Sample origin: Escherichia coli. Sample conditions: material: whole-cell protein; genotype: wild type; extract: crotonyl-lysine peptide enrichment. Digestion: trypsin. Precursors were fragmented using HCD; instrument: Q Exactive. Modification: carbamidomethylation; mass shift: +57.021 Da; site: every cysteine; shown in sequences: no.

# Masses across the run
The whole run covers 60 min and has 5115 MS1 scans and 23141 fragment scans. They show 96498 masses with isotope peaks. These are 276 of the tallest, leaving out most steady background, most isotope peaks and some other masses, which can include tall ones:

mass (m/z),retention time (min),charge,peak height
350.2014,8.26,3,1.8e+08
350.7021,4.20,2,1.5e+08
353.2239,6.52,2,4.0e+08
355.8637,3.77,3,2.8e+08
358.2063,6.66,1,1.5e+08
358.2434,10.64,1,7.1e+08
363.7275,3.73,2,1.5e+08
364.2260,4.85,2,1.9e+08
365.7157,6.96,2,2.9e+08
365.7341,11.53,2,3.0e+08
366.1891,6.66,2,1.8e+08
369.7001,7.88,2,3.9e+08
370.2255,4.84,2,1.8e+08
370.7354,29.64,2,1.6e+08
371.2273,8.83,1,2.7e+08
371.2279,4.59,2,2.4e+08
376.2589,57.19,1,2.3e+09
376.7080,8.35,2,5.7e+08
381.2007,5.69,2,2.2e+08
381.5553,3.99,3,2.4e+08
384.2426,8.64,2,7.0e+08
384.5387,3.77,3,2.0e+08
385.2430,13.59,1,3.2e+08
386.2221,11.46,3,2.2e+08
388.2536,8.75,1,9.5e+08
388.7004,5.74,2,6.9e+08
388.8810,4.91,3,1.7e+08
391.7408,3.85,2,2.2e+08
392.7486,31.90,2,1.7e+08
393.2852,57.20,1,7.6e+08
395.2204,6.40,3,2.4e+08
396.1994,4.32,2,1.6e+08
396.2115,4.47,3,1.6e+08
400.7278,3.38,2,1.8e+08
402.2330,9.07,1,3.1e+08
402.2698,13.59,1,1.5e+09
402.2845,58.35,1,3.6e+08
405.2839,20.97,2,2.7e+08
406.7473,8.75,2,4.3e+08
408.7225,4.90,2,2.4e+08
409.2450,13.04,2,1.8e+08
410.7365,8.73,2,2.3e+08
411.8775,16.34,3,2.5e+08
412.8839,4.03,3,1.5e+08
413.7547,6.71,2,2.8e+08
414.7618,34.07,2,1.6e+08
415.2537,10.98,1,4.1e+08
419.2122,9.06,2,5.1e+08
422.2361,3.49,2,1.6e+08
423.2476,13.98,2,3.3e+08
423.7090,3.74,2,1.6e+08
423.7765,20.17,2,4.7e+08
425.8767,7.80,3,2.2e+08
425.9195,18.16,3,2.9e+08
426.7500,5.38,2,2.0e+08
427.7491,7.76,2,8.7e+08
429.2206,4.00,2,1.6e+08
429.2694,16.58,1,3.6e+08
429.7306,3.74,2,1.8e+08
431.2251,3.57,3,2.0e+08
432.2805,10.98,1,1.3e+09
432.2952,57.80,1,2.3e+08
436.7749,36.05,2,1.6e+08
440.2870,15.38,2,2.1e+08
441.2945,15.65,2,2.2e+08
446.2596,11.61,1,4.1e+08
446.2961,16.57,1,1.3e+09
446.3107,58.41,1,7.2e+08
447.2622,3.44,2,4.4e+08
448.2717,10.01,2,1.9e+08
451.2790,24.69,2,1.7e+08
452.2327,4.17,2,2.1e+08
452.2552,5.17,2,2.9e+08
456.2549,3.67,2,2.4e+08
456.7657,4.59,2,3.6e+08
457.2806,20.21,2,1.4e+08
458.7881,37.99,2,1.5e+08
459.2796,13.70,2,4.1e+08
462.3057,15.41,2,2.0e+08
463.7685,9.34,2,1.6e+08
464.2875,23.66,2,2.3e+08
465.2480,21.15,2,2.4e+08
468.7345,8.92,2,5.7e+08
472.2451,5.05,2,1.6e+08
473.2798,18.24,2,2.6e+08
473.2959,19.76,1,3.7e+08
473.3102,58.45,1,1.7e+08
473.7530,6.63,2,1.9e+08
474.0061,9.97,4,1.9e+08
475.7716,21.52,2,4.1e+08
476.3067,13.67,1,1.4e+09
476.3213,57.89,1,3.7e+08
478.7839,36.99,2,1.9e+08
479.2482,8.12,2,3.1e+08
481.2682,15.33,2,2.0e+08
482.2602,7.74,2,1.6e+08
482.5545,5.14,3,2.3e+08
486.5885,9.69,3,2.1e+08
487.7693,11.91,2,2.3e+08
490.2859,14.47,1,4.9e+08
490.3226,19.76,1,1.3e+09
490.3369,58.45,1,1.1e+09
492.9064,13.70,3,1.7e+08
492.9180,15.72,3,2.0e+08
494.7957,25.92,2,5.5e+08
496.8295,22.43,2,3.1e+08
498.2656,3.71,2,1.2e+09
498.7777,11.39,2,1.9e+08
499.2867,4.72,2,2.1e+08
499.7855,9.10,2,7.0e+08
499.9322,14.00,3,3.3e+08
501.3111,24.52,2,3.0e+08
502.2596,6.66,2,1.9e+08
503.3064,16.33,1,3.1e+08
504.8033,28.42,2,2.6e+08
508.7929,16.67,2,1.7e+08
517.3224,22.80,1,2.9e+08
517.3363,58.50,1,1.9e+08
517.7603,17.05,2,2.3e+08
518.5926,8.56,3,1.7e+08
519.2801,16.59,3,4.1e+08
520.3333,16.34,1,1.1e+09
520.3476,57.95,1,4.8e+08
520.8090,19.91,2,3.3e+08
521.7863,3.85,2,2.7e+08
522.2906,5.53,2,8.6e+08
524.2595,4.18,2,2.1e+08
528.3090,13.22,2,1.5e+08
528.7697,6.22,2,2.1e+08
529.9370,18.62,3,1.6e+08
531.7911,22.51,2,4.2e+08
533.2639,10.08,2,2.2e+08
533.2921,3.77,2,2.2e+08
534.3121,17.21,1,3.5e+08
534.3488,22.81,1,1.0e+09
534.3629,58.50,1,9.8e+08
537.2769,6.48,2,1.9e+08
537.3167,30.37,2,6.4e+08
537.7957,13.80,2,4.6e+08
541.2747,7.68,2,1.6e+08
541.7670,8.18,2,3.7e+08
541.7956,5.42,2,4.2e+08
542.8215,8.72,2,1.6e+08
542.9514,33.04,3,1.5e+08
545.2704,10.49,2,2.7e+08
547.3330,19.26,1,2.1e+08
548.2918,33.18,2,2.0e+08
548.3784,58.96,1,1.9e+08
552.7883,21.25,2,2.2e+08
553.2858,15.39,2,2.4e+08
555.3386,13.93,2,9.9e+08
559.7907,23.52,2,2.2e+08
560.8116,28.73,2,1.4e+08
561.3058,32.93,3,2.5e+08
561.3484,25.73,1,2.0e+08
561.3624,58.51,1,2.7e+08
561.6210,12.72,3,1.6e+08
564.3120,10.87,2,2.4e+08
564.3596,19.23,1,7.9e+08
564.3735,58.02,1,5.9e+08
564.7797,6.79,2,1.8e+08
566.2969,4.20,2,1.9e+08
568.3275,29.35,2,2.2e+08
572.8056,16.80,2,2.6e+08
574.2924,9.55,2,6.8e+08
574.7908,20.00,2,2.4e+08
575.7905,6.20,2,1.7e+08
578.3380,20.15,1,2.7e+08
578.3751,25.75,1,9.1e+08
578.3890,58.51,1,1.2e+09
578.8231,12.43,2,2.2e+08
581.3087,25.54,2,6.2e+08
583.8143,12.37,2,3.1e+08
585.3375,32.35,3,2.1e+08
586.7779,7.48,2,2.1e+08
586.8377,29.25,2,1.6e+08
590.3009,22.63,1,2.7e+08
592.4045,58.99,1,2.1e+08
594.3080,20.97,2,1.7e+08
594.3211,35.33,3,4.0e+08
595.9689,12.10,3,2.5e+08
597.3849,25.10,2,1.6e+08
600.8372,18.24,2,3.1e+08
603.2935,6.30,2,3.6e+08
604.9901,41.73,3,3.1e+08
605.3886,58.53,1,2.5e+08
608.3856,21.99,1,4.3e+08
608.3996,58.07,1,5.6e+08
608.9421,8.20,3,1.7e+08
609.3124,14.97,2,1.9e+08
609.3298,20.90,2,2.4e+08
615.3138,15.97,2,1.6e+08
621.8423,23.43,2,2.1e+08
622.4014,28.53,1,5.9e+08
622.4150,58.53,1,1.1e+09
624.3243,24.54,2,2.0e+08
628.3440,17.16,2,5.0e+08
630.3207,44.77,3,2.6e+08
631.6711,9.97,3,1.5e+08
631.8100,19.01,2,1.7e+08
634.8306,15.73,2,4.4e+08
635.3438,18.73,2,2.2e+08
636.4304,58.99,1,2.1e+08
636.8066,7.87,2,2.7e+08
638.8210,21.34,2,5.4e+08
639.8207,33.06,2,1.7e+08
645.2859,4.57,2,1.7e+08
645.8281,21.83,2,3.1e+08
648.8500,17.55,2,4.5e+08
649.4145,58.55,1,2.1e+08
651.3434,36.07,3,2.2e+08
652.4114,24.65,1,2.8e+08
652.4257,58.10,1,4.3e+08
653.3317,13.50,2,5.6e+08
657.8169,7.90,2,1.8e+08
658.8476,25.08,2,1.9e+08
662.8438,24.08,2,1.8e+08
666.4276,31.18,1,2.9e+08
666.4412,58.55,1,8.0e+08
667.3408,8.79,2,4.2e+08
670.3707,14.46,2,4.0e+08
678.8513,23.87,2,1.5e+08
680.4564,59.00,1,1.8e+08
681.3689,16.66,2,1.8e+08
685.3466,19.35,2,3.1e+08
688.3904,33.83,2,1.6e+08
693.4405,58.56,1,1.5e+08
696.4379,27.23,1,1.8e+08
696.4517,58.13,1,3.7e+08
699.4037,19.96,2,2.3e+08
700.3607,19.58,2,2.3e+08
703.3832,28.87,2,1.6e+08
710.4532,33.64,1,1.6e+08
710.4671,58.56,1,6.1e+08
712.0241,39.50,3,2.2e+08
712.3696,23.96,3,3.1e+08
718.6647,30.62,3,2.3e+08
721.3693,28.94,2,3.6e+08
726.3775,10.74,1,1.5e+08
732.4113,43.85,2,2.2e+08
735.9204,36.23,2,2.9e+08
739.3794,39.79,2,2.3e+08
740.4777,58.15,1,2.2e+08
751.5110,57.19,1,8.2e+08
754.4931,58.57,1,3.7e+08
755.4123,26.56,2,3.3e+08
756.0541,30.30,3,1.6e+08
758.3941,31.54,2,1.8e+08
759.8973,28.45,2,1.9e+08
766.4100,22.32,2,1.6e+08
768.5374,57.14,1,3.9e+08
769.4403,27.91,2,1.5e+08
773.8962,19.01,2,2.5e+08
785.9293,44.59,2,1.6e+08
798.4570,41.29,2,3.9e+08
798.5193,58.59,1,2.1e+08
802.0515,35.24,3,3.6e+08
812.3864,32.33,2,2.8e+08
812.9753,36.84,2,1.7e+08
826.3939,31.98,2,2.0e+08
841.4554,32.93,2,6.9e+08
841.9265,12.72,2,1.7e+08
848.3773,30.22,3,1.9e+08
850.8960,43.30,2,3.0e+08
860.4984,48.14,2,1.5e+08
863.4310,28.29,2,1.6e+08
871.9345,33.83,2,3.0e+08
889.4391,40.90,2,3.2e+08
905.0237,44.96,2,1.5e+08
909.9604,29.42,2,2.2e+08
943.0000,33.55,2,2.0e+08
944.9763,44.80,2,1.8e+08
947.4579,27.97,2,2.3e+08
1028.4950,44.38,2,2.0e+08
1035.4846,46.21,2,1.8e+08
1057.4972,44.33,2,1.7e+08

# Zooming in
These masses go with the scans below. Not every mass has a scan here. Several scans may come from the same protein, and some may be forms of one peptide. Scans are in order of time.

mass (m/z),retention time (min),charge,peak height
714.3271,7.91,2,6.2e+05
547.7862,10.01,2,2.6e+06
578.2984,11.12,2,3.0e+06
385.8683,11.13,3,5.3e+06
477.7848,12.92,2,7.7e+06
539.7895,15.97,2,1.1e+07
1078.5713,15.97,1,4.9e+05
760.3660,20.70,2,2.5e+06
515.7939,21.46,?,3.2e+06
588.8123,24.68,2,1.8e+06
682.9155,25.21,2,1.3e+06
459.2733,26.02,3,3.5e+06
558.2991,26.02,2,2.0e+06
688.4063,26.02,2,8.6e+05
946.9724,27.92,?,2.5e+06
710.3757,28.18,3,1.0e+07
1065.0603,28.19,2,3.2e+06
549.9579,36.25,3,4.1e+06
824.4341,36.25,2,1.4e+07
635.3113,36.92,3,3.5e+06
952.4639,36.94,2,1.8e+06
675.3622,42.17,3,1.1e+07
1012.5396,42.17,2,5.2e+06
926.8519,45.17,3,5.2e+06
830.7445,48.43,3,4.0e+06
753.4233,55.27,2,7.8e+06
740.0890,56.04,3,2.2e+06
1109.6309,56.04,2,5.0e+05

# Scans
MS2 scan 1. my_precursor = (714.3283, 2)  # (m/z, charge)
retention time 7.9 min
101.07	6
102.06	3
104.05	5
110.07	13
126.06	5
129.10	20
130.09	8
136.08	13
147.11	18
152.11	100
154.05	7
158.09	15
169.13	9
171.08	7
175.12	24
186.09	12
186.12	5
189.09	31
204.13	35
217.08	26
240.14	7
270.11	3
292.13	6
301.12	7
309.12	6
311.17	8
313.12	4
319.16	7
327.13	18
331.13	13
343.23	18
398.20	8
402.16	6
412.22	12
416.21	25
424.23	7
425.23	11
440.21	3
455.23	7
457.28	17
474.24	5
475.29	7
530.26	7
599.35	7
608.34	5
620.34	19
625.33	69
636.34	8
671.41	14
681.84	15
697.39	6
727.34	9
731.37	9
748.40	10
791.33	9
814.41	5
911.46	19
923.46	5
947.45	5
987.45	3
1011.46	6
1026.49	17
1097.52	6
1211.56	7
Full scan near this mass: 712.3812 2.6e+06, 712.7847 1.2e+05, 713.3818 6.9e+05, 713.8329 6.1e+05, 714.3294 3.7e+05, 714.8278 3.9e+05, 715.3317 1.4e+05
Likeliest peptide: SENADYQYNK(+68.03)K
Conf.: 0.99
Protein: Transcription elongation factor GreB (greB, P64274)
Labelled peaks:
147.11: y1+ +K
343.23: y2+ +K(+68.03)
457.28: y3+ +N
620.34: y4+ +Y
748.40: y5+ +Q
911.46: y6+ +Y
1026.49: y7+ +D
1097.52: y8+ +A
1211.56: y9+ +N
217.08: b2+ +SE
331.13: b3+ +N
402.16: b4+ +A
129.10: y1-H2O+
130.09: y1-NH3+
731.37: y5-NH3+
313.12: b3-H2O+
189.09: a2+
301.12: int. NAD
474.24: int. YNK(+68.03)
101.07: Q immonium
102.06: E immonium
136.08: Y immonium

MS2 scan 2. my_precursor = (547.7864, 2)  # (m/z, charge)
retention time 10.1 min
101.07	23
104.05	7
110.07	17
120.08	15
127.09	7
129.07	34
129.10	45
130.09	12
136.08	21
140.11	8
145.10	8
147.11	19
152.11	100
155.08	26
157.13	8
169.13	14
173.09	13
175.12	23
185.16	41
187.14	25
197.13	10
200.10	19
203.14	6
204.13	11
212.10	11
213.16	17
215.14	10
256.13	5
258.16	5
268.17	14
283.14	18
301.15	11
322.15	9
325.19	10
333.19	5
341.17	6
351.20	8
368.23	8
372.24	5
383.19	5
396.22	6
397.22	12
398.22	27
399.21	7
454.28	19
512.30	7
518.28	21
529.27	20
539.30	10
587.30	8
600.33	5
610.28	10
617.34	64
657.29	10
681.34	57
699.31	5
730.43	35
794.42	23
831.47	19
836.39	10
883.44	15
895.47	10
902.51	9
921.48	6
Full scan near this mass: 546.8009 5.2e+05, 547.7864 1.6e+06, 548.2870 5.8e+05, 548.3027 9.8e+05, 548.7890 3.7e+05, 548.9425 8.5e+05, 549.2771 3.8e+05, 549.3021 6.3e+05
Likeliest peptide: GAATLYK(+68.03)M(+15.99)R
Conf.: 0.99
Protein: Elongation factor P-like protein (yeiP, P0A6P0)
Labelled peaks:
175.12: y1+ +R
322.15: y2+ +M(+15.99)
518.28: y3+ +K(+68.03)
681.34: y4+ +Y
341.17: y4++
794.42: y5+ +L
895.47: y6+ +T
129.07: b2+ +GA
200.10: b3+ +A
301.15: b4+ +T
258.16: y2-CH4SO+
454.28: y3-CH4SO+
617.34: y4-CH4SO+
730.43: y5-CH4SO+
831.47: y6-CH4SO+
902.51: y7-CH4SO+
283.14: b4-H2O+
396.22: b5-H2O+
101.07: a2+
104.05: M immonium
136.08: Y immonium

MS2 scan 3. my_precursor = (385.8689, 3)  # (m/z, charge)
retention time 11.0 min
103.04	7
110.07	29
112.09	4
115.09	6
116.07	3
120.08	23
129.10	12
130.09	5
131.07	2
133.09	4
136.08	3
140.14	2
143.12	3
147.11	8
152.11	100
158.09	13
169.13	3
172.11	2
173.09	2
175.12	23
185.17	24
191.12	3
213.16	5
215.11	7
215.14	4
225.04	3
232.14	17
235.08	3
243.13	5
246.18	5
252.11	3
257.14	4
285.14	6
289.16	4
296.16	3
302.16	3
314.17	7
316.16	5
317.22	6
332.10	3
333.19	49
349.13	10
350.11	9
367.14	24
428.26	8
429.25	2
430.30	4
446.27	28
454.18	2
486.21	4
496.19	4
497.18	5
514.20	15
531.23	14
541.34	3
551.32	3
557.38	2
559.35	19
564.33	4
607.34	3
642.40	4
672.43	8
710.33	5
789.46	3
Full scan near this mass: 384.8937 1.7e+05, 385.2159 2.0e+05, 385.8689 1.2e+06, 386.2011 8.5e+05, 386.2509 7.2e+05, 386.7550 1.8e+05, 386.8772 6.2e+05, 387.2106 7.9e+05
Likeliest peptide: DNHFK(+68.03)LTGR
Conf.: 0.90
Protein: PhoH-like protein (ybeZ, P0A9K5)
Labelled peaks:
175.12: y1+ +R
232.14: y2+ +G
333.19: y3+ +T
446.27: y4+ +L
642.40: y5+ +K(+68.03)
789.46: y6+ +F
367.14: b3+ +DNH
514.20: b4+ +F
710.33: b5+ +K(+68.03)
158.09: y1-NH3+
215.11: y2-NH3+
316.16: y3-NH3+
428.26: y4-H2O+
349.13: b3-H2O+
350.11: b3-NH3+
496.19: b4-H2O+
497.18: b4-NH3+
486.21: a4+
215.14: int. LT
252.11: int. NH
257.14: int. HF-CO
285.14: int. HF
110.07: H immonium
112.09: R-NH3 immonium
120.08: F immonium

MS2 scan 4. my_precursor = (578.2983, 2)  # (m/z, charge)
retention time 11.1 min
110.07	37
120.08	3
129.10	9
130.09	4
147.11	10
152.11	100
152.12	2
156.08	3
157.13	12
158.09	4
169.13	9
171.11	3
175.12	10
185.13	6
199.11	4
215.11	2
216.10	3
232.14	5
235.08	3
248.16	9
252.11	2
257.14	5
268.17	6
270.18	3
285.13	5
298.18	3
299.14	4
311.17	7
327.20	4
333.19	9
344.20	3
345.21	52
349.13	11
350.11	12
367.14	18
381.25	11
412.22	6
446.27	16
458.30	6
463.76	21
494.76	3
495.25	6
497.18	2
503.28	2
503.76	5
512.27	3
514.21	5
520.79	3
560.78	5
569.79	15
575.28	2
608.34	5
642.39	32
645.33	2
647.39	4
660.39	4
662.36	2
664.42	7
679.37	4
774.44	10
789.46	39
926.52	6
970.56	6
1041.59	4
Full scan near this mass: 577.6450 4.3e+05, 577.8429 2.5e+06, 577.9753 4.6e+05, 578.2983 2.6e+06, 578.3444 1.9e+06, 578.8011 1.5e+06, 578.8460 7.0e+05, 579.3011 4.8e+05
The same neutral mass as scan 3, at another charge and at about the same time. Shared peaks include that scan's b3+, b4+, y1+, y2+, y3+, y4+, y5+ and y6+.
Likeliest peptide: DNHFK(+68.03)LTGR
Conf.: 0.90
Protein: PhoH-like protein (ybeZ, P0A9K5)
Labelled peaks:
175.12: y1+ +R
232.14: y2+ +G
333.19: y3+ +T
446.27: y4+ +L
642.39: y5+ +K(+68.03)
789.46: y6+ +F
926.52: y7+ +H
463.76: y7++
520.79: y8++ +N
367.14: b3+ +DNH
514.21: b4+ +F
158.09: y1-NH3+
215.11: y2-NH3+
512.27: y8-NH3++
349.13: b3-H2O+
350.11: b3-NH3+
497.18: b4-NH3+
569.79: p-NH3++
252.11: int. NH
257.14: int. HF-CO
285.13: int. HF
344.20: int. FK(+68.03)
110.07: H immonium
120.08: F immonium

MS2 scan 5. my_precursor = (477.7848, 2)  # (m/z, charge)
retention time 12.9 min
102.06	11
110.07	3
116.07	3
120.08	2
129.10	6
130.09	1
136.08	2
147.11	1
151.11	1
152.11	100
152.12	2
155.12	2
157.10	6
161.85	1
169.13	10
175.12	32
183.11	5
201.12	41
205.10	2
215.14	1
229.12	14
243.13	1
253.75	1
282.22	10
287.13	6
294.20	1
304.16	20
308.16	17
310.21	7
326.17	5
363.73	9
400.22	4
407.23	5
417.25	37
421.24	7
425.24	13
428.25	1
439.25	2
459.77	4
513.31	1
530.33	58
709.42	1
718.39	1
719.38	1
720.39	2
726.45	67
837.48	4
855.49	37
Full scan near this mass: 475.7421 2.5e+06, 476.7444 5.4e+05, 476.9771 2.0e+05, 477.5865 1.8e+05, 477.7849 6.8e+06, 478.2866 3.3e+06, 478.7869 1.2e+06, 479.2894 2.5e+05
Likeliest peptide: VEK(+68.03)LIER
Conf.: 0.99
Protein: PhoH-like protein (ybeZ, P0A9K5)
Labelled peaks:
175.12: y1+ +R
304.16: y2+ +E
417.25: y3+ +I
530.33: y4+ +L
726.45: y5+ +K(+68.03)
363.73: y5++
855.49: y6+ +E
428.25: y6++
229.12: b2+ +VE
425.24: b3+ +K(+68.03)
287.13: y2-NH3+
400.22: y3-NH3+
513.31: y4-NH3+
709.42: y5-NH3+
837.48: y6-H2O+
407.23: b3-H2O+
201.12: a2+
215.14: int. IE-CO
243.13: int. IE
282.22: int. K(+68.03)L-CO
308.16: int. EK(+68.03)-H2O
310.21: int. K(+68.03)L
326.17: int. EK(+68.03)
421.24: int. EK(+68.03)L-H2O
439.25: int. EK(+68.03)L
102.06: E immonium

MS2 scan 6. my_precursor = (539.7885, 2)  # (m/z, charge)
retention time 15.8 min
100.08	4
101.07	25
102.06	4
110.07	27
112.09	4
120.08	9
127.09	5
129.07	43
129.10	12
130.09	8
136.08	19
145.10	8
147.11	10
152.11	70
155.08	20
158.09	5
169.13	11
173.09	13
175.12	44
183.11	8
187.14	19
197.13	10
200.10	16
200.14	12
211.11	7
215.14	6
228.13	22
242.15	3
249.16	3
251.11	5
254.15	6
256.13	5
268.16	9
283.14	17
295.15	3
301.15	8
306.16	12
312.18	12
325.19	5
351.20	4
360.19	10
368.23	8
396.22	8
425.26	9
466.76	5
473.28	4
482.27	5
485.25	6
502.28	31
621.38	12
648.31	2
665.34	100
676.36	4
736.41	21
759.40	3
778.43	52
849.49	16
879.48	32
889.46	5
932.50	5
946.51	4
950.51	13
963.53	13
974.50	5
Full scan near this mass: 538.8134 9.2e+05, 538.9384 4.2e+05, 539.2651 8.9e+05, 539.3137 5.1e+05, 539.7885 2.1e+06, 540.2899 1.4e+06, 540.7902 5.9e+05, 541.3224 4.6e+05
Against scan 2, the neutral mass is about 16.00 Da lighter. Recurring here: scan 2's b2+, b3+, b4+ and y1+. Shifted by that mass: that scan's y2+ to 306.16, y3+ to 502.28, y4+ to 665.34, y5+ to 778.43, y6+ to 879.48.
Likeliest peptide: GAATLYK(+68.03)MR
Conf.: 0.99
Protein: Elongation factor P-like protein (yeiP, P0A6P0)
Labelled peaks:
175.12: y1+ +R
306.16: y2+ +M
502.28: y3+ +K(+68.03)
665.34: y4+ +Y
778.43: y5+ +L
879.48: y6+ +T
950.51: y7+ +A
129.07: b2+ +GA
200.10: b3+ +A
301.15: b4+ +T
158.09: y1-NH3+
485.25: y3-NH3+
648.31: y4-NH3+
932.50: y7-H2O+
466.76: y7-H2O++
283.14: b4-H2O+
396.22: b5-H2O+
101.07: a2+
145.10: int. AT-CO
155.08: int. AT-H2O
173.09: int. AT
187.14: int. TL-CO
197.13: int. TL-H2O
215.14: int. TL
360.19: int. YK(+68.03)
473.28: int. LYK(+68.03)
112.09: R-NH3 immonium
136.08: Y immonium

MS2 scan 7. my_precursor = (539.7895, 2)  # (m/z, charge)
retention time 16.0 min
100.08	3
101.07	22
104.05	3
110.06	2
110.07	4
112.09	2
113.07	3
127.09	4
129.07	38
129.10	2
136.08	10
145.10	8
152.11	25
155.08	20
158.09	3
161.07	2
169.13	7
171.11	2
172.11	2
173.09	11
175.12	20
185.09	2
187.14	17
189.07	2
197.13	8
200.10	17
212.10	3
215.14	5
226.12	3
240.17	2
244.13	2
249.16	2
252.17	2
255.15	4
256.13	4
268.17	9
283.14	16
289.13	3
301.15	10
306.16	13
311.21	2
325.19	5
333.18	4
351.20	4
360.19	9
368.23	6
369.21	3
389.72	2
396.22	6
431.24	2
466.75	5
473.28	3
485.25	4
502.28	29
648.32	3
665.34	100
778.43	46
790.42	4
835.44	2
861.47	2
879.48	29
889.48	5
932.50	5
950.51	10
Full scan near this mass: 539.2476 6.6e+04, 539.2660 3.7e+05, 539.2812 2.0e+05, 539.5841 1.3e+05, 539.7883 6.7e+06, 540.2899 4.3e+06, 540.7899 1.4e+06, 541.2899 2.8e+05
Same precursor as scan 6 and at about the same time. The peaks in common include scan 6's b4+, y1+, y2+, y3+, y4+, y5+, y6+ and y7+.
Likeliest peptide: GAATLYK(+68.03)MR
Conf.: 0.99
Protein: Elongation factor P-like protein (yeiP, P0A6P0)
Labelled peaks:
175.12: y1+ +R
306.16: y2+ +M
502.28: y3+ +K(+68.03)
665.34: y4+ +Y
333.18: y4++
778.43: y5+ +L
389.72: y5++
879.48: y6+ +T
950.51: y7+ +A
129.07: b2+ +GA
200.10: b3+ +A
301.15: b4+ +T
158.09: y1-NH3+
289.13: y2-NH3+
485.25: y3-NH3+
648.32: y4-NH3+
861.47: y6-H2O+
431.24: y6-H2O++
932.50: y7-H2O+
466.75: y7-H2O++
283.14: b4-H2O+
396.22: b5-H2O+
101.07: a2+
172.11: a3+
145.10: int. AT-CO
155.08: int. AT-H2O
173.09: int. AT
187.14: int. TL-CO
197.13: int. TL-H2O
215.14: int. TL
226.12: int. AAT-H2O
244.13: int. AAT
360.19: int. YK(+68.03)
473.28: int. LYK(+68.03)
104.05: M immonium
112.09: R-NH3 immonium
136.08: Y immonium

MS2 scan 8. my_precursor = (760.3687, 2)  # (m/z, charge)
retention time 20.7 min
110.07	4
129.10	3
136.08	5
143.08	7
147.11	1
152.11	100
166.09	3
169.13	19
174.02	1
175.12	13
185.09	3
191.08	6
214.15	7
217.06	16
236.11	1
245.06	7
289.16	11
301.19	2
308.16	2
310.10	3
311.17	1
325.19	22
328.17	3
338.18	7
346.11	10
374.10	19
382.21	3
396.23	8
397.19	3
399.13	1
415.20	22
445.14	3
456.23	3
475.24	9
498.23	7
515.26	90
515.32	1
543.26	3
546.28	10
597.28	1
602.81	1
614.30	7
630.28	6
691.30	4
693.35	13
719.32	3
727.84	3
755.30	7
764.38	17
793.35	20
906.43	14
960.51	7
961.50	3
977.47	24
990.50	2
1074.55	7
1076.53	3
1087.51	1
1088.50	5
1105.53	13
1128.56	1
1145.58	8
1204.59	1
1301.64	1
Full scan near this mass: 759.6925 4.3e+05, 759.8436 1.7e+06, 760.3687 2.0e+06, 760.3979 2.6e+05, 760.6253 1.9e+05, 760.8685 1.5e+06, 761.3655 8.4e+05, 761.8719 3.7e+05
Likeliest peptide: SMK(+68.03)QAIYDPENR
Conf.: 0.90
Protein: Ribonuclease R (rnr, P21499)
Labelled peaks:
175.12: y1+ +R
289.16: y2+ +N
515.26: y4+ +PE
630.28: y5+ +D
793.35: y6+ +Y
906.43: y7+ +I
977.47: y8+ +A
1105.53: y9+ +Q
1301.64: y10+ +K(+68.03)
415.20: b3+ +SMK(+68.03)
543.26: b4+ +Q
614.30: b5+ +A
498.23: y4-NH3+
1087.51: y9-H2O+
1088.50: y9-NH3+
397.19: b3-H2O+
191.08: a2+
325.19: int. K(+68.03)Q
328.17: int. MK(+68.03)
396.23: int. K(+68.03)QA
456.23: int. MK(+68.03)Q
136.08: Y immonium

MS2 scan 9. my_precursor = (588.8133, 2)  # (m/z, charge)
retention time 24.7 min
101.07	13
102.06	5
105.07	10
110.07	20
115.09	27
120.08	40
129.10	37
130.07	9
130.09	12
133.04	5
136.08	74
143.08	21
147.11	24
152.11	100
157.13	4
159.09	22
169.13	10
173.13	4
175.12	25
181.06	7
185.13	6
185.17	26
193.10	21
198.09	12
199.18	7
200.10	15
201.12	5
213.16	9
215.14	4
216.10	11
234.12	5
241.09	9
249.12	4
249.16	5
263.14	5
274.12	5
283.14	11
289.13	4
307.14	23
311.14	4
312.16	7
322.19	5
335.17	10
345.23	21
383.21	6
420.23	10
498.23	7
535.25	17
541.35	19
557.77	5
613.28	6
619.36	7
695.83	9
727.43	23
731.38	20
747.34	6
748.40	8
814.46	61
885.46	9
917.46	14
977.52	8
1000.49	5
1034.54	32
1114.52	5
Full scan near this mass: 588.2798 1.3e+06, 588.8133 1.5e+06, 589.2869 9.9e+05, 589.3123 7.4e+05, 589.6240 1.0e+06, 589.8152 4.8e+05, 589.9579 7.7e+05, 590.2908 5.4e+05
Likeliest peptide: AAGYSWK(+68.03)GLR
Conf.: 0.99
Protein: Diacylglycerol kinase (dgkA, P0ABN3)
Labelled peaks:
175.12: y1+ +R
345.23: y3+ +GL
541.35: y4+ +K(+68.03)
727.43: y5+ +W
814.46: y6+ +S
977.52: y7+ +Y
1034.54: y8+ +G
143.08: b2+ +AA
200.10: b3+ +G
115.09: a2+
136.08: Y immonium
159.09: W immonium

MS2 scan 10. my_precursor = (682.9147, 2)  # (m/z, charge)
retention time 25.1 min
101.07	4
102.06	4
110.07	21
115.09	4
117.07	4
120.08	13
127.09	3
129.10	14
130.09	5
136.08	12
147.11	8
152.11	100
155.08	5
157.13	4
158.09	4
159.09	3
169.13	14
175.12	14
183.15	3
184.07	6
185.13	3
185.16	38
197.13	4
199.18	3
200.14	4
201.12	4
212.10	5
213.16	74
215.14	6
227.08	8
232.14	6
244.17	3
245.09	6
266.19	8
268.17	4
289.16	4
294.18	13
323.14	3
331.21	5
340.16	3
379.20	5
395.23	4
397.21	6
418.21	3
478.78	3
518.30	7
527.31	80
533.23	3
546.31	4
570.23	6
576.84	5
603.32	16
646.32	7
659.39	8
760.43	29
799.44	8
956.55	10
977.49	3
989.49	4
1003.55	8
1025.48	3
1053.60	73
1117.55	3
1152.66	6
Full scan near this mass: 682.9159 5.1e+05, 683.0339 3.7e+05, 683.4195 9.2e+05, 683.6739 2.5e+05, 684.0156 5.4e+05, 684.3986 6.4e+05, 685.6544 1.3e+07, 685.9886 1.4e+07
Likeliest peptide: VLVPK(+68.03)TSQIVGR
Conf.: 0.99
Protein: Ribonuclease R (rnr, P21499)
Labelled peaks:
175.12: y1+ +R
232.14: y2+ +G
331.21: y3+ +V
659.39: y6+ +SQI
760.43: y7+ +T
956.55: y8+ +K(+68.03)
478.78: y8++
1053.60: y9+ +P
527.31: y9++
576.84: y10++ +V
213.16: b2+ +VL
158.09: y1-NH3+
518.30: y9-H2O++
185.16: a2+
169.13: int. VP-CO
197.13: int. VP
266.19: int. PK(+68.03)-CO
294.18: int. PK(+68.03)
395.23: int. PK(+68.03)T
101.07: Q immonium

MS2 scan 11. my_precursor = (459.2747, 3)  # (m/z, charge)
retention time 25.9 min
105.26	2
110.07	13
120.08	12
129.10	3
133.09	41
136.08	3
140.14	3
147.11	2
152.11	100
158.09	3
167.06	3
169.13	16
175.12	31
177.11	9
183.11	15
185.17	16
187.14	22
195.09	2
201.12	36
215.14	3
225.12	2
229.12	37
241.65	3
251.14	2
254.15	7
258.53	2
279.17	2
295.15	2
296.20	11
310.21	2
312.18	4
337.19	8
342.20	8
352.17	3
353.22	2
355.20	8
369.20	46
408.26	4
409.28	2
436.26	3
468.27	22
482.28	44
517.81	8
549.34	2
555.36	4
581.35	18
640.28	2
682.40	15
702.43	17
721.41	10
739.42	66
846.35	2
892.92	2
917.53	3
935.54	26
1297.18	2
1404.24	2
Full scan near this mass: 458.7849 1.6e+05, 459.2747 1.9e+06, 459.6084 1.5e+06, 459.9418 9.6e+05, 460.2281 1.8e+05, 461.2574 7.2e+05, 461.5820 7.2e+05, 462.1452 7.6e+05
Likeliest peptide: LDLVK(+68.03)GTVIGHR
Conf.: 0.99
Protein: Ribonuclease R (rnr, P21499)
Labelled peaks:
175.12: y1+ +R
312.18: y2+ +H
369.20: y3+ +G
482.28: y4+ +I
241.65: y4++
581.35: y5+ +V
682.40: y6+ +T
739.42: y7+ +G
935.54: y8+ +K(+68.03)
468.27: y8++
517.81: y9++ +V
229.12: b2+ +LD
342.20: b3+ +L
158.09: y1-NH3+
295.15: y2-NH3+
352.17: y3-NH3+
721.41: y7-H2O+
917.53: y8-H2O+
201.12: a2+
195.09: int. GH
254.15: int. K(+68.03)G
296.20: int. VK(+68.03)
337.19: int. K(+68.03)GT-H2O
353.22: int. VK(+68.03)G
355.20: int. K(+68.03)GT
409.28: int. LVK(+68.03)
110.07: H immonium

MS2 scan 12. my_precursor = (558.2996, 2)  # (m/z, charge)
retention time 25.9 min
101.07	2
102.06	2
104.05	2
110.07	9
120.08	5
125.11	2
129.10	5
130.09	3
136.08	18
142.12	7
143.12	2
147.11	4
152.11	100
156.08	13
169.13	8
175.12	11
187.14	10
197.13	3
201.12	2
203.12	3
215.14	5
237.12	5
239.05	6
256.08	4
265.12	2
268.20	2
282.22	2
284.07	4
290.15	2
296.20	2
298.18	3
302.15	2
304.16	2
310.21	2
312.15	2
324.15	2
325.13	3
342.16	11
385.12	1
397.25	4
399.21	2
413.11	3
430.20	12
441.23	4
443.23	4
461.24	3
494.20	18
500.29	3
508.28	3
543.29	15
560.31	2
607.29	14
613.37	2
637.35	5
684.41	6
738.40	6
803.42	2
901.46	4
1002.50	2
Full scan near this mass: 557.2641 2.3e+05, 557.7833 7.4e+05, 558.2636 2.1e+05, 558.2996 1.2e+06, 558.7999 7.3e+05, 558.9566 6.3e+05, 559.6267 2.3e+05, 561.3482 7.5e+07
Likeliest peptide: LTYTK(+68.03)VWH
Conf.: 0.90
Protein: Ribonuclease R (rnr, P21499)
Labelled peaks:
156.08: y1+ +H
342.16: y2+ +W
441.23: y3+ +V
637.35: y4+ +K(+68.03)
738.40: y5+ +T
901.46: y6+ +Y
1002.50: y7+ +T
215.14: b2+ +LT
324.15: y2-H2O+
197.13: b2-H2O+
461.24: b4-H2O+
187.14: a2+
397.25: int. TK(+68.03)V
560.31: int. YTK(+68.03)V
110.07: H immonium
136.08: Y immonium

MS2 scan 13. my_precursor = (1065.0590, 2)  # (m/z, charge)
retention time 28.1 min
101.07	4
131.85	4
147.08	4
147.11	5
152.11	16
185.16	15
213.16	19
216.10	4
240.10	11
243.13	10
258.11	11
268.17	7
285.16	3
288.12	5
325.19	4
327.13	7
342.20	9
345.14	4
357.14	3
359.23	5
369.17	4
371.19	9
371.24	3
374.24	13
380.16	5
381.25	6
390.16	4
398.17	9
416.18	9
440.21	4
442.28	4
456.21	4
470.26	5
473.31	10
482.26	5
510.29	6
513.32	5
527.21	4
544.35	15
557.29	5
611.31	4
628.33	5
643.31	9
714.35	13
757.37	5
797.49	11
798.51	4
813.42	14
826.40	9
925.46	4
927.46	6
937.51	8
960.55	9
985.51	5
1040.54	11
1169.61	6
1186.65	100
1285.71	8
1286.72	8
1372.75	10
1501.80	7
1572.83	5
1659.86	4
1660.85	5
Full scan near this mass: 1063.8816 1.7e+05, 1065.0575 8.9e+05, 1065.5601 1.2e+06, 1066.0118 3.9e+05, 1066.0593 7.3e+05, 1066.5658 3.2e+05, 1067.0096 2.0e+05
Likeliest peptide: VLEQSAESVPEYGK(+68.03)AVNIK
Conf.: 0.99
Protein: PhoH-like protein (ybeZ, P0A9K5)
Labelled peaks:
147.11: y1+ +K
374.24: y3+ +NI
473.31: y4+ +V
544.35: y5+ +A
797.49: y7+ +GK(+68.03)
960.55: y8+ +Y
1186.65: y10+ +PE
1285.71: y11+ +V
1372.75: y12+ +S
1501.80: y13+ +E
1572.83: y14+ +A
1659.86: y15+ +S
213.16: b2+ +VL
342.20: b3+ +E
470.26: b4+ +Q
557.29: b5+ +S
628.33: b6+ +A
757.37: b7+ +E
1169.61: y10-NH3+
826.40: b8-H2O+
925.46: b9-H2O+
185.16: a2+
216.10: int. QS
240.10: int. EQ-H2O
243.13: int. LE
258.11: int. EQ
268.17: int. K(+68.03)A
285.16: int. AVN
288.12: int. SAE
325.19: int. GK(+68.03)A
327.13: int. EQS-H2O
345.14: int. EQS
371.19: int. LEQ
390.16: int. PEY
416.18: int. EQSA
643.31: int. PEYGK(+68.03)
714.35: int. PEYGK(+68.03)A
101.07: Q immonium
1286.72: y11+ M+1
1660.85: y15+ M+1

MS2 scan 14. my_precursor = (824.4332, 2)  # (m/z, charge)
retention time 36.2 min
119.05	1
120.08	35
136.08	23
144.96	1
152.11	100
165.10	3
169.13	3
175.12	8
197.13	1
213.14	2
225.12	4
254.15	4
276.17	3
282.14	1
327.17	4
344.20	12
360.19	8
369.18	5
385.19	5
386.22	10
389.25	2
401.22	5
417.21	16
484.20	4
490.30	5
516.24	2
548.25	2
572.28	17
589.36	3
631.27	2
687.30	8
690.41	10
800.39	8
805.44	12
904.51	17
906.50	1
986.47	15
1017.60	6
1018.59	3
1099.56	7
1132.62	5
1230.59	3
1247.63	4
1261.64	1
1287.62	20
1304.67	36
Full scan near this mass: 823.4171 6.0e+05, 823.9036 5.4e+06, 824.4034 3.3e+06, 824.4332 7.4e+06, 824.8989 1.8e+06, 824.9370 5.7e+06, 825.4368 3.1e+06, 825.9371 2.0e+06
Likeliest peptide: FK(+68.03)GDDIVDTVTLTR
Conf.: 0.99
Protein: Elongation factor P-like protein (yeiP, P0A6P0)
Labelled peaks:
175.12: y1+ +R
276.17: y2+ +T
389.25: y3+ +L
490.30: y4+ +T
589.36: y5+ +V
690.41: y6+ +T
805.44: y7+ +D
904.51: y8+ +V
1017.60: y9+ +I
1132.62: y10+ +D
1247.63: y11+ +D
1304.67: y12+ +G
344.20: b2+ +FK(+68.03)
401.22: b3+ +G
516.24: b4+ +D
631.27: b5+ +D
327.17: b2-NH3+
484.20: int. K(+68.03)GDD
120.08: F immonium

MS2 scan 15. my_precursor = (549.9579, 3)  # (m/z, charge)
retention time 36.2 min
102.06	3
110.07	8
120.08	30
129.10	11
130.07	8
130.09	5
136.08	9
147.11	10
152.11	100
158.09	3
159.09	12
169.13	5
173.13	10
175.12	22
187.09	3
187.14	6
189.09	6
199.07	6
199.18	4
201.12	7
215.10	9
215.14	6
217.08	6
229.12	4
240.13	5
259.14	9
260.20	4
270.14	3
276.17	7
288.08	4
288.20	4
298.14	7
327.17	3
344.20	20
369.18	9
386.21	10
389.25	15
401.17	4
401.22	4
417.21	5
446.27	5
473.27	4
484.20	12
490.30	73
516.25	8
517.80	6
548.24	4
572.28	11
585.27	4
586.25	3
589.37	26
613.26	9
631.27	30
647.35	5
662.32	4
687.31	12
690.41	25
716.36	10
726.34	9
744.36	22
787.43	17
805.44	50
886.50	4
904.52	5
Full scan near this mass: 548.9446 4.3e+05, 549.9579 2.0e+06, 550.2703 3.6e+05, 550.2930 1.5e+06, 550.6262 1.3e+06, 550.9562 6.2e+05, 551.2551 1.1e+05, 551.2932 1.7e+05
The same neutral mass as scan 14, at another charge and at about the same time. Shared peaks include scan 14's b5+, y1+, y2+, y3+, y4+, y5+, y6+ and y7+.
Likeliest peptide: FK(+68.03)GDDIVDTVTLTR
Conf.: 0.99
Protein: Elongation factor P-like protein (yeiP, P0A6P0)
Labelled peaks:
175.12: y1+ +R
276.17: y2+ +T
389.25: y3+ +L
490.30: y4+ +T
589.37: y5+ +V
690.41: y6+ +T
805.44: y7+ +D
344.20: b2+ +FK(+68.03)
401.22: b3+ +G
516.25: b4+ +D
631.27: b5+ +D
744.36: b6+ +I
158.09: y1-NH3+
259.14: y2-NH3+
473.27: y4-NH3+
787.43: y7-H2O+
886.50: y8-H2O+
327.17: b2-NH3+
613.26: b5-H2O+
726.34: b6-H2O+
716.36: a6+
173.13: int. TV-CO
187.14: int. TL-CO
189.09: int. DT-CO
199.07: int. DT-H2O
201.12: int. TV
215.10: int. VD
215.14: int. TL
217.08: int. DT
229.12: int. DI
288.08: int. GDD
369.18: int. K(+68.03)GD
401.17: int. GDDI
484.20: int. K(+68.03)GDD
120.08: F immonium

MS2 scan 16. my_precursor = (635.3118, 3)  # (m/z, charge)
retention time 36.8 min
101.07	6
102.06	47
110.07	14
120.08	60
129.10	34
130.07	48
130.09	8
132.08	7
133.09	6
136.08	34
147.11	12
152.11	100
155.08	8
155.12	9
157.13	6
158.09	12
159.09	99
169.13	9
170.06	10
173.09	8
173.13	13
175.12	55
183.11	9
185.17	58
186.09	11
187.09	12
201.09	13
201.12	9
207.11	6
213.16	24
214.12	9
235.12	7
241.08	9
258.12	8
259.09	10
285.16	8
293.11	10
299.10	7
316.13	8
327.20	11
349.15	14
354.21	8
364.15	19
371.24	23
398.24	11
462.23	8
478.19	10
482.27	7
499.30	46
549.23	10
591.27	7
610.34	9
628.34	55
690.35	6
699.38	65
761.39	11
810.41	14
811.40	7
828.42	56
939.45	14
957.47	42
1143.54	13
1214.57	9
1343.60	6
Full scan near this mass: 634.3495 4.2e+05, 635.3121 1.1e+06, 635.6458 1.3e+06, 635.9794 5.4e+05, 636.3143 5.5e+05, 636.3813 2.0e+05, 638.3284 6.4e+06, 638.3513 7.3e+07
Likeliest peptide: IVNAYEAWEEAEQK(+68.03)R
Conf.: 0.99
Protein: PhoH-like protein (ybeZ, P0A9K5)
Labelled peaks:
175.12: y1+ +R
371.24: y2+ +K(+68.03)
499.30: y3+ +Q
628.34: y4+ +E
699.38: y5+ +A
828.42: y6+ +E
957.47: y7+ +E
1143.54: y8+ +W
1214.57: y9+ +A
213.16: b2+ +IV
327.20: b3+ +N
398.24: b4+ +A
690.35: b6+ +YE
761.39: b7+ +A
158.09: y1-NH3+
354.21: y2-NH3+
482.27: y3-NH3+
610.34: y4-H2O+
810.41: y6-H2O+
811.40: y6-NH3+
939.45: y7-H2O+
185.17: a2+
173.09: int. EA-CO
186.09: int. NA
201.09: int. EA
214.12: int. VN
241.08: int. EE-H2O
258.12: int. AW
259.09: int. EE
285.16: int. VNA
293.11: int. YE
316.13: int. WE
349.15: int. NAY
364.15: int. AYE
101.07: Q immonium
102.06: E immonium
136.08: Y immonium
159.09: W immonium

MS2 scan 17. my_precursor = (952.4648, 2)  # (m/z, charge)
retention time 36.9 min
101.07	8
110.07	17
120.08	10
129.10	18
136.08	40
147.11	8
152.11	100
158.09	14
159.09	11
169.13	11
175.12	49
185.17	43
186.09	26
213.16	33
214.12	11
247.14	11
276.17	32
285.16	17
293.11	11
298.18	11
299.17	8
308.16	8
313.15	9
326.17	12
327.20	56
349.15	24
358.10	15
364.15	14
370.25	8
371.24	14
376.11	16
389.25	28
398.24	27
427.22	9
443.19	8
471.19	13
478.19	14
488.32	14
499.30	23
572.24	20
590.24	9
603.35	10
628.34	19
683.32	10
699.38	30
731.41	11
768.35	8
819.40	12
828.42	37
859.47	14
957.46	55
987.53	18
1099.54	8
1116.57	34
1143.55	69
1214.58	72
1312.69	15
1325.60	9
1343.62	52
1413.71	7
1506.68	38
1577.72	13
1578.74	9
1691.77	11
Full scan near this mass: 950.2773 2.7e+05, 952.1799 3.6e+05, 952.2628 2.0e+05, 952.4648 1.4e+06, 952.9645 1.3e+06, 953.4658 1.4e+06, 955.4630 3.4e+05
The same neutral mass as scan 16, in a different charge state and at about the same time. Shared peaks include that scan's y2+, y3+, y4+, y5+, y6+, y7+, y8+ and y9+.
Likeliest peptide: IVNAYEAWEEAEQK(+68.03)R
Conf.: 0.99
Protein: PhoH-like protein (ybeZ, P0A9K5)
Labelled peaks:
175.12: y1+ +R
371.24: y2+ +K(+68.03)
499.30: y3+ +Q
628.34: y4+ +E
699.38: y5+ +A
828.42: y6+ +E
957.46: y7+ +E
1143.55: y8+ +W
1214.58: y9+ +A
1343.62: y10+ +E
1506.68: y11+ +Y
1577.72: y12+ +A
1691.77: y13+ +N
213.16: b2+ +IV
327.20: b3+ +N
398.24: b4+ +A
158.09: y1-NH3+
1325.60: y10-H2O+
185.17: a2+
370.25: a4+
186.09: int. NA
214.12: int. VN
285.16: int. VNA
293.11: int. YE
349.15: int. NAY
364.15: int. AYE
478.19: int. NAYE
101.07: Q immonium
136.08: Y immonium
159.09: W immonium

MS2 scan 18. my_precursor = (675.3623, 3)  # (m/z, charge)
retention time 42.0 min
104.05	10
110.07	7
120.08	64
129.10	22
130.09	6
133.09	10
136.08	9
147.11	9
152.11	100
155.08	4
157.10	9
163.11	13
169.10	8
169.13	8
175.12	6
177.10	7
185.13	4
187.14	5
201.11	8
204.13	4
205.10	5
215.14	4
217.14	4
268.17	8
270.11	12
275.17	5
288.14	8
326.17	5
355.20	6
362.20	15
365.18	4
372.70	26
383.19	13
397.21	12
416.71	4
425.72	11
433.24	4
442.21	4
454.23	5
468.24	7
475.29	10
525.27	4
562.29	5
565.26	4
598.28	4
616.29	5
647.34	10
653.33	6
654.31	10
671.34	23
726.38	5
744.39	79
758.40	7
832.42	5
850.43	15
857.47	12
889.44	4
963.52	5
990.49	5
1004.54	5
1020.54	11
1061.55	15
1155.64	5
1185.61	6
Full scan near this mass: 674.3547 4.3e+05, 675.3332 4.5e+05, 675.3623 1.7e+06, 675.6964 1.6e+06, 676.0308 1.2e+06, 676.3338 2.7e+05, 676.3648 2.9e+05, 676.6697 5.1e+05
Likeliest peptide: PAVEAGEK(+68.03)LGFLPGDLSQK
Conf.: 0.90
Protein: PhoH-like protein (ybeZ, P0A9K5)
Labelled peaks:
147.11: y1+ +K
275.17: y2+ +Q
362.20: y3+ +S
475.29: y4+ +L
647.34: y6+ +GD
744.39: y7+ +P
372.70: y7++
857.47: y8+ +L
1004.54: y9+ +F
169.10: b2+ +PA
268.17: b3+ +V
397.21: b4+ +E
468.24: b5+ +A
525.27: b6+ +G
654.31: b7+ +E
850.43: b8+ +K(+68.03)
425.72: b8++
963.52: b9+ +L
1020.54: b10+ +G
129.10: y1-H2O+
130.09: y1-NH3+
726.38: y7-H2O+
832.42: b8-H2O+
416.71: b8-H2O++
155.08: int. PG
177.10: int. GF-CO
205.10: int. GF
270.11: int. PGD
326.17: int. EK(+68.03)
365.18: int. GEK(+68.03)-H2O
383.19: int. GEK(+68.03)
454.23: int. AGEK(+68.03)
598.28: int. PGDLSQ
120.08: F immonium

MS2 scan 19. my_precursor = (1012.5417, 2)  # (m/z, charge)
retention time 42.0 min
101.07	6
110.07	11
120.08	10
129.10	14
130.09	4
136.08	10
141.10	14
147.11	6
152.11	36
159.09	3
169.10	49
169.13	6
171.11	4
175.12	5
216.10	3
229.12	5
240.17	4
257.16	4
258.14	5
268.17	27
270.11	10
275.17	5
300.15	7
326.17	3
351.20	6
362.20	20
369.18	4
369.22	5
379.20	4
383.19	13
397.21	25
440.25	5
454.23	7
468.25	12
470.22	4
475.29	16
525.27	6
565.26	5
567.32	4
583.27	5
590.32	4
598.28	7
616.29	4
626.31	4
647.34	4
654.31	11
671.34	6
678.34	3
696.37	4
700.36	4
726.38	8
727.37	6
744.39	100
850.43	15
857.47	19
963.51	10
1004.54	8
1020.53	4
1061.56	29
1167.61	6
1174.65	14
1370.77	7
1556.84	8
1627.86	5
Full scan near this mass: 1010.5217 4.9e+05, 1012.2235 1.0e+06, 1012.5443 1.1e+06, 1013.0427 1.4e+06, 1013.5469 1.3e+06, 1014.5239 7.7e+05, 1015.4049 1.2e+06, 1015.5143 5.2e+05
Same neutral mass as scan 18, in a different charge state and at about the same time. Recurring here: that scan's y1+, y2+, y3+, y4+, y6+, y7+, y8+ and y9+.
Likeliest peptide: PAVEAGEK(+68.03)LGFLPGDLSQK
Conf.: 0.90
Protein: PhoH-like protein (ybeZ, P0A9K5)
Labelled peaks:
147.11: y1+ +K
275.17: y2+ +Q
362.20: y3+ +S
475.29: y4+ +L
590.32: y5+ +D
647.34: y6+ +G
744.39: y7+ +P
857.47: y8+ +L
1004.54: y9+ +F
1061.56: y10+ +G
1174.65: y11+ +L
1370.77: y12+ +K(+68.03)
1556.84: y14+ +GE
1627.86: y15+ +A
169.10: b2+ +PA
268.17: b3+ +V
397.21: b4+ +E
468.25: b5+ +A
525.27: b6+ +G
654.31: b7+ +E
850.43: b8+ +K(+68.03)
963.51: b9+ +L
1020.53: b10+ +G
1167.61: b11+ +F
129.10: y1-H2O+
130.09: y1-NH3+
257.16: y2-H2O+
258.14: y2-NH3+
726.38: y7-H2O+
727.37: y7-NH3+
379.20: b4-H2O+
141.10: a2+
240.17: a3+
369.22: a4+
440.25: a5+
626.31: a7+
171.11: int. AV
216.10: int. SQ
229.12: int. VE
270.11: int. PGD
300.15: int. AVE
326.17: int. EK(+68.03)
383.19: int. GEK(+68.03)
454.23: int. AGEK(+68.03)
470.22: int. PGDLS
598.28: int. PGDLSQ
101.07: Q immonium
120.08: F immonium

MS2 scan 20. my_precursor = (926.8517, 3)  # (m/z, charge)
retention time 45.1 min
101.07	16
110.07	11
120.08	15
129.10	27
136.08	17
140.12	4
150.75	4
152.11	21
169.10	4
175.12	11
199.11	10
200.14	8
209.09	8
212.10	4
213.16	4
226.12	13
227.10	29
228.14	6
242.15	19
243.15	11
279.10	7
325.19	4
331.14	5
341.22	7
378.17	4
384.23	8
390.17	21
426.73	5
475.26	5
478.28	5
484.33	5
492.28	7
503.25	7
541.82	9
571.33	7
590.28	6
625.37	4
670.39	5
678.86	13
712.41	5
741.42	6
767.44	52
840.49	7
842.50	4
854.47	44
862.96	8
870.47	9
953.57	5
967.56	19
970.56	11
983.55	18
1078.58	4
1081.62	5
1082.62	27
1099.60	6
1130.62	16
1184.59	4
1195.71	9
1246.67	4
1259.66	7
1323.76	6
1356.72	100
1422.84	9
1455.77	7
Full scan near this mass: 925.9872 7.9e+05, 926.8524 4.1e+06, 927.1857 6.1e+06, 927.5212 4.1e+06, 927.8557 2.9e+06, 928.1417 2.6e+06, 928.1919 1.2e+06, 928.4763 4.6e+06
Likeliest peptide: NKPATLSTGLVIQVPEYLSPGEK(+68.03)IR
Conf.: 0.99
Protein: Elongation factor P-like protein (yeiP, P0A6P0)
Labelled peaks:
175.12: y1+ +R
484.33: y3+ +K(+68.03)I
670.39: y5+ +GE
767.44: y6+ +P
384.23: y6++
854.47: y7+ +S
967.56: y8+ +L
1130.62: y9+ +Y
1259.66: y10+ +E
1356.72: y11+ +P
678.86: y11++
1455.77: y12+ +V
243.15: b2+ +NK
625.37: b6+
870.47: b9+ +STG
983.55: b10+ +L
492.28: b10++
1082.62: b11+ +V
541.82: b11++
1195.71: b12+ +I
1323.76: b13+ +Q
1422.84: b14+ +V
226.12: b2-NH3+
426.73: b9-H2O++
169.10: int. PA
199.11: int. PE-CO
200.14: int. QV-CO
209.09: int. PE-H2O
213.16: int. LV
227.10: int. PE
228.14: int. QV
242.15: int. IQ
325.19: int. QVP
341.22: int. VIQ
390.17: int. PEY
503.25: int. PEYL
590.28: int. PEYLS
101.07: Q immonium
136.08: Y immonium

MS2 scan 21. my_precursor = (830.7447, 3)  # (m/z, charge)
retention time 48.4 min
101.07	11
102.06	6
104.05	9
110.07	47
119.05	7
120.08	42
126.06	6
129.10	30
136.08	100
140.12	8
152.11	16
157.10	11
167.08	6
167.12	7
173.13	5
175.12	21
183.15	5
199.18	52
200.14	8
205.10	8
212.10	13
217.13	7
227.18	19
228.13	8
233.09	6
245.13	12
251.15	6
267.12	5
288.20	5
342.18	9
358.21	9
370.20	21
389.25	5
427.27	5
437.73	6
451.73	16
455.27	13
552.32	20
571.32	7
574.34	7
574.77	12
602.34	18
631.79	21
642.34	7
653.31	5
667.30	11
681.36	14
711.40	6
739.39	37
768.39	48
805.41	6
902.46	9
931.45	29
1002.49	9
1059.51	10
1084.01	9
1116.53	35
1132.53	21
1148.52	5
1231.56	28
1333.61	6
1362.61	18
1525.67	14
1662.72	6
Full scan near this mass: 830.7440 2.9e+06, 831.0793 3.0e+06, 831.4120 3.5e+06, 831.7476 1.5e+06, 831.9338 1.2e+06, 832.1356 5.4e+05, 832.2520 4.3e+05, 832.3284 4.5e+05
Likeliest peptide: ILPPFLFHYMDGGAYSEYTLR
Conf.: 0.99
Protein: L-lactate dehydrogenase (lldD, Q8XDF7)
Labelled peaks:
175.12: y1+ +R
288.20: y2+ +L
389.25: y3+ +T
552.32: y4+ +Y
681.36: y5+ +E
768.39: y6+ +S
931.45: y7+ +Y
1002.49: y8+ +A
1059.51: y9+ +G
1116.53: y10+ +G
1231.56: y11+ +D
1362.61: y12+ +M
1525.67: y13+ +Y
1662.72: y14+ +H
1084.01: y18++
1132.53: y19++ +P
227.18: b2+ +IL
199.18: a2+
217.13: int. PF-CO
245.13: int. PF
342.18: int. PPF
358.21: int. PFL
455.27: int. LPPF
602.34: int. PPFLF
642.34: int. PFLFH
739.39: int. PPFLFH
805.41: int. PFLFHY
102.06: E immonium
104.05: M immonium
110.07: H immonium
120.08: F immonium
136.08: Y immonium

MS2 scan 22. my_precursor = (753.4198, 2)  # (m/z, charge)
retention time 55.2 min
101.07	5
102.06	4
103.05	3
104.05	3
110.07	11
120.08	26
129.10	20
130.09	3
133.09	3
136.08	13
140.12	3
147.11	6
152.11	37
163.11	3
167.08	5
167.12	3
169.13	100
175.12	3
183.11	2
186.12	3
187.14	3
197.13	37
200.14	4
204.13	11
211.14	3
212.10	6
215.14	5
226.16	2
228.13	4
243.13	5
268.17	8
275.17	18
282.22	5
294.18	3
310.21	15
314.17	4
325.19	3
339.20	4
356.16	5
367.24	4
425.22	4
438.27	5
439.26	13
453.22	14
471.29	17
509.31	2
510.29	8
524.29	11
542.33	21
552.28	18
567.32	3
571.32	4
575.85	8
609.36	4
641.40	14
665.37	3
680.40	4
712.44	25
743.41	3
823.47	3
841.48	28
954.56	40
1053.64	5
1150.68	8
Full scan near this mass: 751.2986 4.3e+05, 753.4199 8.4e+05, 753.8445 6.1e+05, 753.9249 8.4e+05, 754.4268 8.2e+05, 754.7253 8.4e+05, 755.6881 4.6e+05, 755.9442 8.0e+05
Likeliest peptide: not identified

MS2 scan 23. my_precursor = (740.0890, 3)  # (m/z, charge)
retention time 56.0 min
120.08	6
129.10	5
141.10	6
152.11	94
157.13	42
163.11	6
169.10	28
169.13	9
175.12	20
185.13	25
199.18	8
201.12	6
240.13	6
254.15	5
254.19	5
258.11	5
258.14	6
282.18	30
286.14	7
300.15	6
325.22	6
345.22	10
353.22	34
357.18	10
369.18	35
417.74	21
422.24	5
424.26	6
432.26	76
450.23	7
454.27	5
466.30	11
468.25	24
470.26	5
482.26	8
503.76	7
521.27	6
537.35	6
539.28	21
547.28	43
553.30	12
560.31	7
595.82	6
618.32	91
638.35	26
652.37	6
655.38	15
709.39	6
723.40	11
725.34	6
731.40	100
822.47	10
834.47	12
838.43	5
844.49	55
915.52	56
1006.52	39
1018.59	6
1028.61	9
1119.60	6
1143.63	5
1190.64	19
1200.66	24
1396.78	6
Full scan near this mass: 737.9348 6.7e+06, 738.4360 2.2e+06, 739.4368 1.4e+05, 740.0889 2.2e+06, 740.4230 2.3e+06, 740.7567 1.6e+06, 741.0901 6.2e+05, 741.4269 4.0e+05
Likeliest peptide: ALPAIADAVK(+68.03)GDIAILADSGIR
Conf.: 0.99
Protein: L-lactate dehydrogenase (lldD, Q8XDF7)
Labelled peaks:
175.12: y1+ +R
345.22: y3+ +GI
432.26: y4+ +S
547.28: y5+ +D
618.32: y6+ +A
731.40: y7+ +L
844.49: y8+ +I
915.52: y9+ +A
1028.61: y10+ +I
1143.63: y11+ +D
1200.66: y12+ +G
1396.78: y13+ +K(+68.03)
185.13: b2+ +AL
282.18: b3+ +P
353.22: b4+ +A
466.30: b5+ +I
652.37: b7+ +AD
723.40: b8+ +A
822.47: b9+ +V
1018.59: b10+ +K(+68.03)
1190.64: b12+ +GD
595.82: b12++
157.13: a2+
254.19: a3+
325.22: a4+
141.10: int. PA-CO
169.10: int. PA
240.13: int. SGI-H2O
254.15: int. K(+68.03)G
258.11: int. ADA
258.14: int. SGI
286.14: int. DAV
300.15: int. IAD
357.18: int. ADAV
369.18: int. K(+68.03)GD
424.26: int. AVK(+68.03)G
468.25: int. VK(+68.03)GD
482.26: int. DAVK(+68.03)
539.28: int. PAIADA

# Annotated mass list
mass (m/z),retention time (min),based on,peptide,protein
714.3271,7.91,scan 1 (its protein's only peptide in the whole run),SENADYQYNK(+68.03)K,greB (rests on one peptide)
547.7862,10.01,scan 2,GAATLYK(+68.03)M(+15.99)R,yeiP
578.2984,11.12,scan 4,DNHFK(+68.03)LTGR,ybeZ
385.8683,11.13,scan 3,DNHFK(+68.03)LTGR,ybeZ
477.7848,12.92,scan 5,VEK(+68.03)LIER,ybeZ
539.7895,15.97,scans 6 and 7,GAATLYK(+68.03)MR,yeiP
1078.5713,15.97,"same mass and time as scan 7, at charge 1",GAATLYK(+68.03)MR,yeiP
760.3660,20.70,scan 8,SMK(+68.03)QAIYDPENR,rnr
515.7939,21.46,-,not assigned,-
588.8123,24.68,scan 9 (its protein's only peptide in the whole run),AAGYSWK(+68.03)GLR,dgkA (rests on one peptide)
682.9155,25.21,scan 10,VLVPK(+68.03)TSQIVGR,rnr
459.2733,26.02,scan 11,LDLVK(+68.03)GTVIGHR,rnr
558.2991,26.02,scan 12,LTYTK(+68.03)VWH,rnr
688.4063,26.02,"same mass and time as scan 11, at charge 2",LDLVK(+68.03)GTVIGHR,rnr
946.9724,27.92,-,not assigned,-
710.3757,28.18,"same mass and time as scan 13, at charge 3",VLEQSAESVPEYGK(+68.03)AVNIK,ybeZ
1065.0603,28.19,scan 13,VLEQSAESVPEYGK(+68.03)AVNIK,ybeZ
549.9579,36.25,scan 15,FK(+68.03)GDDIVDTVTLTR,yeiP
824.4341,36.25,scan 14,FK(+68.03)GDDIVDTVTLTR,yeiP
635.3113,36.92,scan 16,IVNAYEAWEEAEQK(+68.03)R,ybeZ
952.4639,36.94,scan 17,IVNAYEAWEEAEQK(+68.03)R,ybeZ
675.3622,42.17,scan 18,PAVEAGEK(+68.03)LGFLPGDLSQK,ybeZ
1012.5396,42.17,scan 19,PAVEAGEK(+68.03)LGFLPGDLSQK,ybeZ
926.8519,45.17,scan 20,NKPATLSTGLVIQVPEYLSPGEK(+68.03)IR,yeiP
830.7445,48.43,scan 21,ILPPFLFHYMDGGAYSEYTLR,lldD
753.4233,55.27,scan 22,not assigned,-
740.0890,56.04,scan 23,ALPAIADAVK(+68.03)GDIAILADSGIR,lldD
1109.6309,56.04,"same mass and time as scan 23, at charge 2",ALPAIADAVK(+68.03)GDIAILADSGIR,lldD

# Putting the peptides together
- Scans 2, 6, 7, 14, 15 and 20: 3 peptides of Elongation factor P-like protein (yeiP, P0A6P0). These scans cover residues 34-42, 56-69 and 153-177 of its 190 residues.
- Scans 3, 4, 5, 13, 16, 17, 18 and 19: 5 peptides of PhoH-like protein (ybeZ, P0A9K5). These scans cover residues 44-52, 94-112, 173-191, 212-218 and 316-330 of its 346 residues.
- Scans 8, 10, 11 and 12: 4 peptides of Ribonuclease R (rnr, P21499). These scans cover residues 82-93, 144-155, 381-388 and 542-553 of its 813 residues.
- Scans 21 and 23: 2 peptides of L-lactate dehydrogenase (lldD, Q8XDF7). These scans cover residues 16-36 and 289-310 of its 396 residues.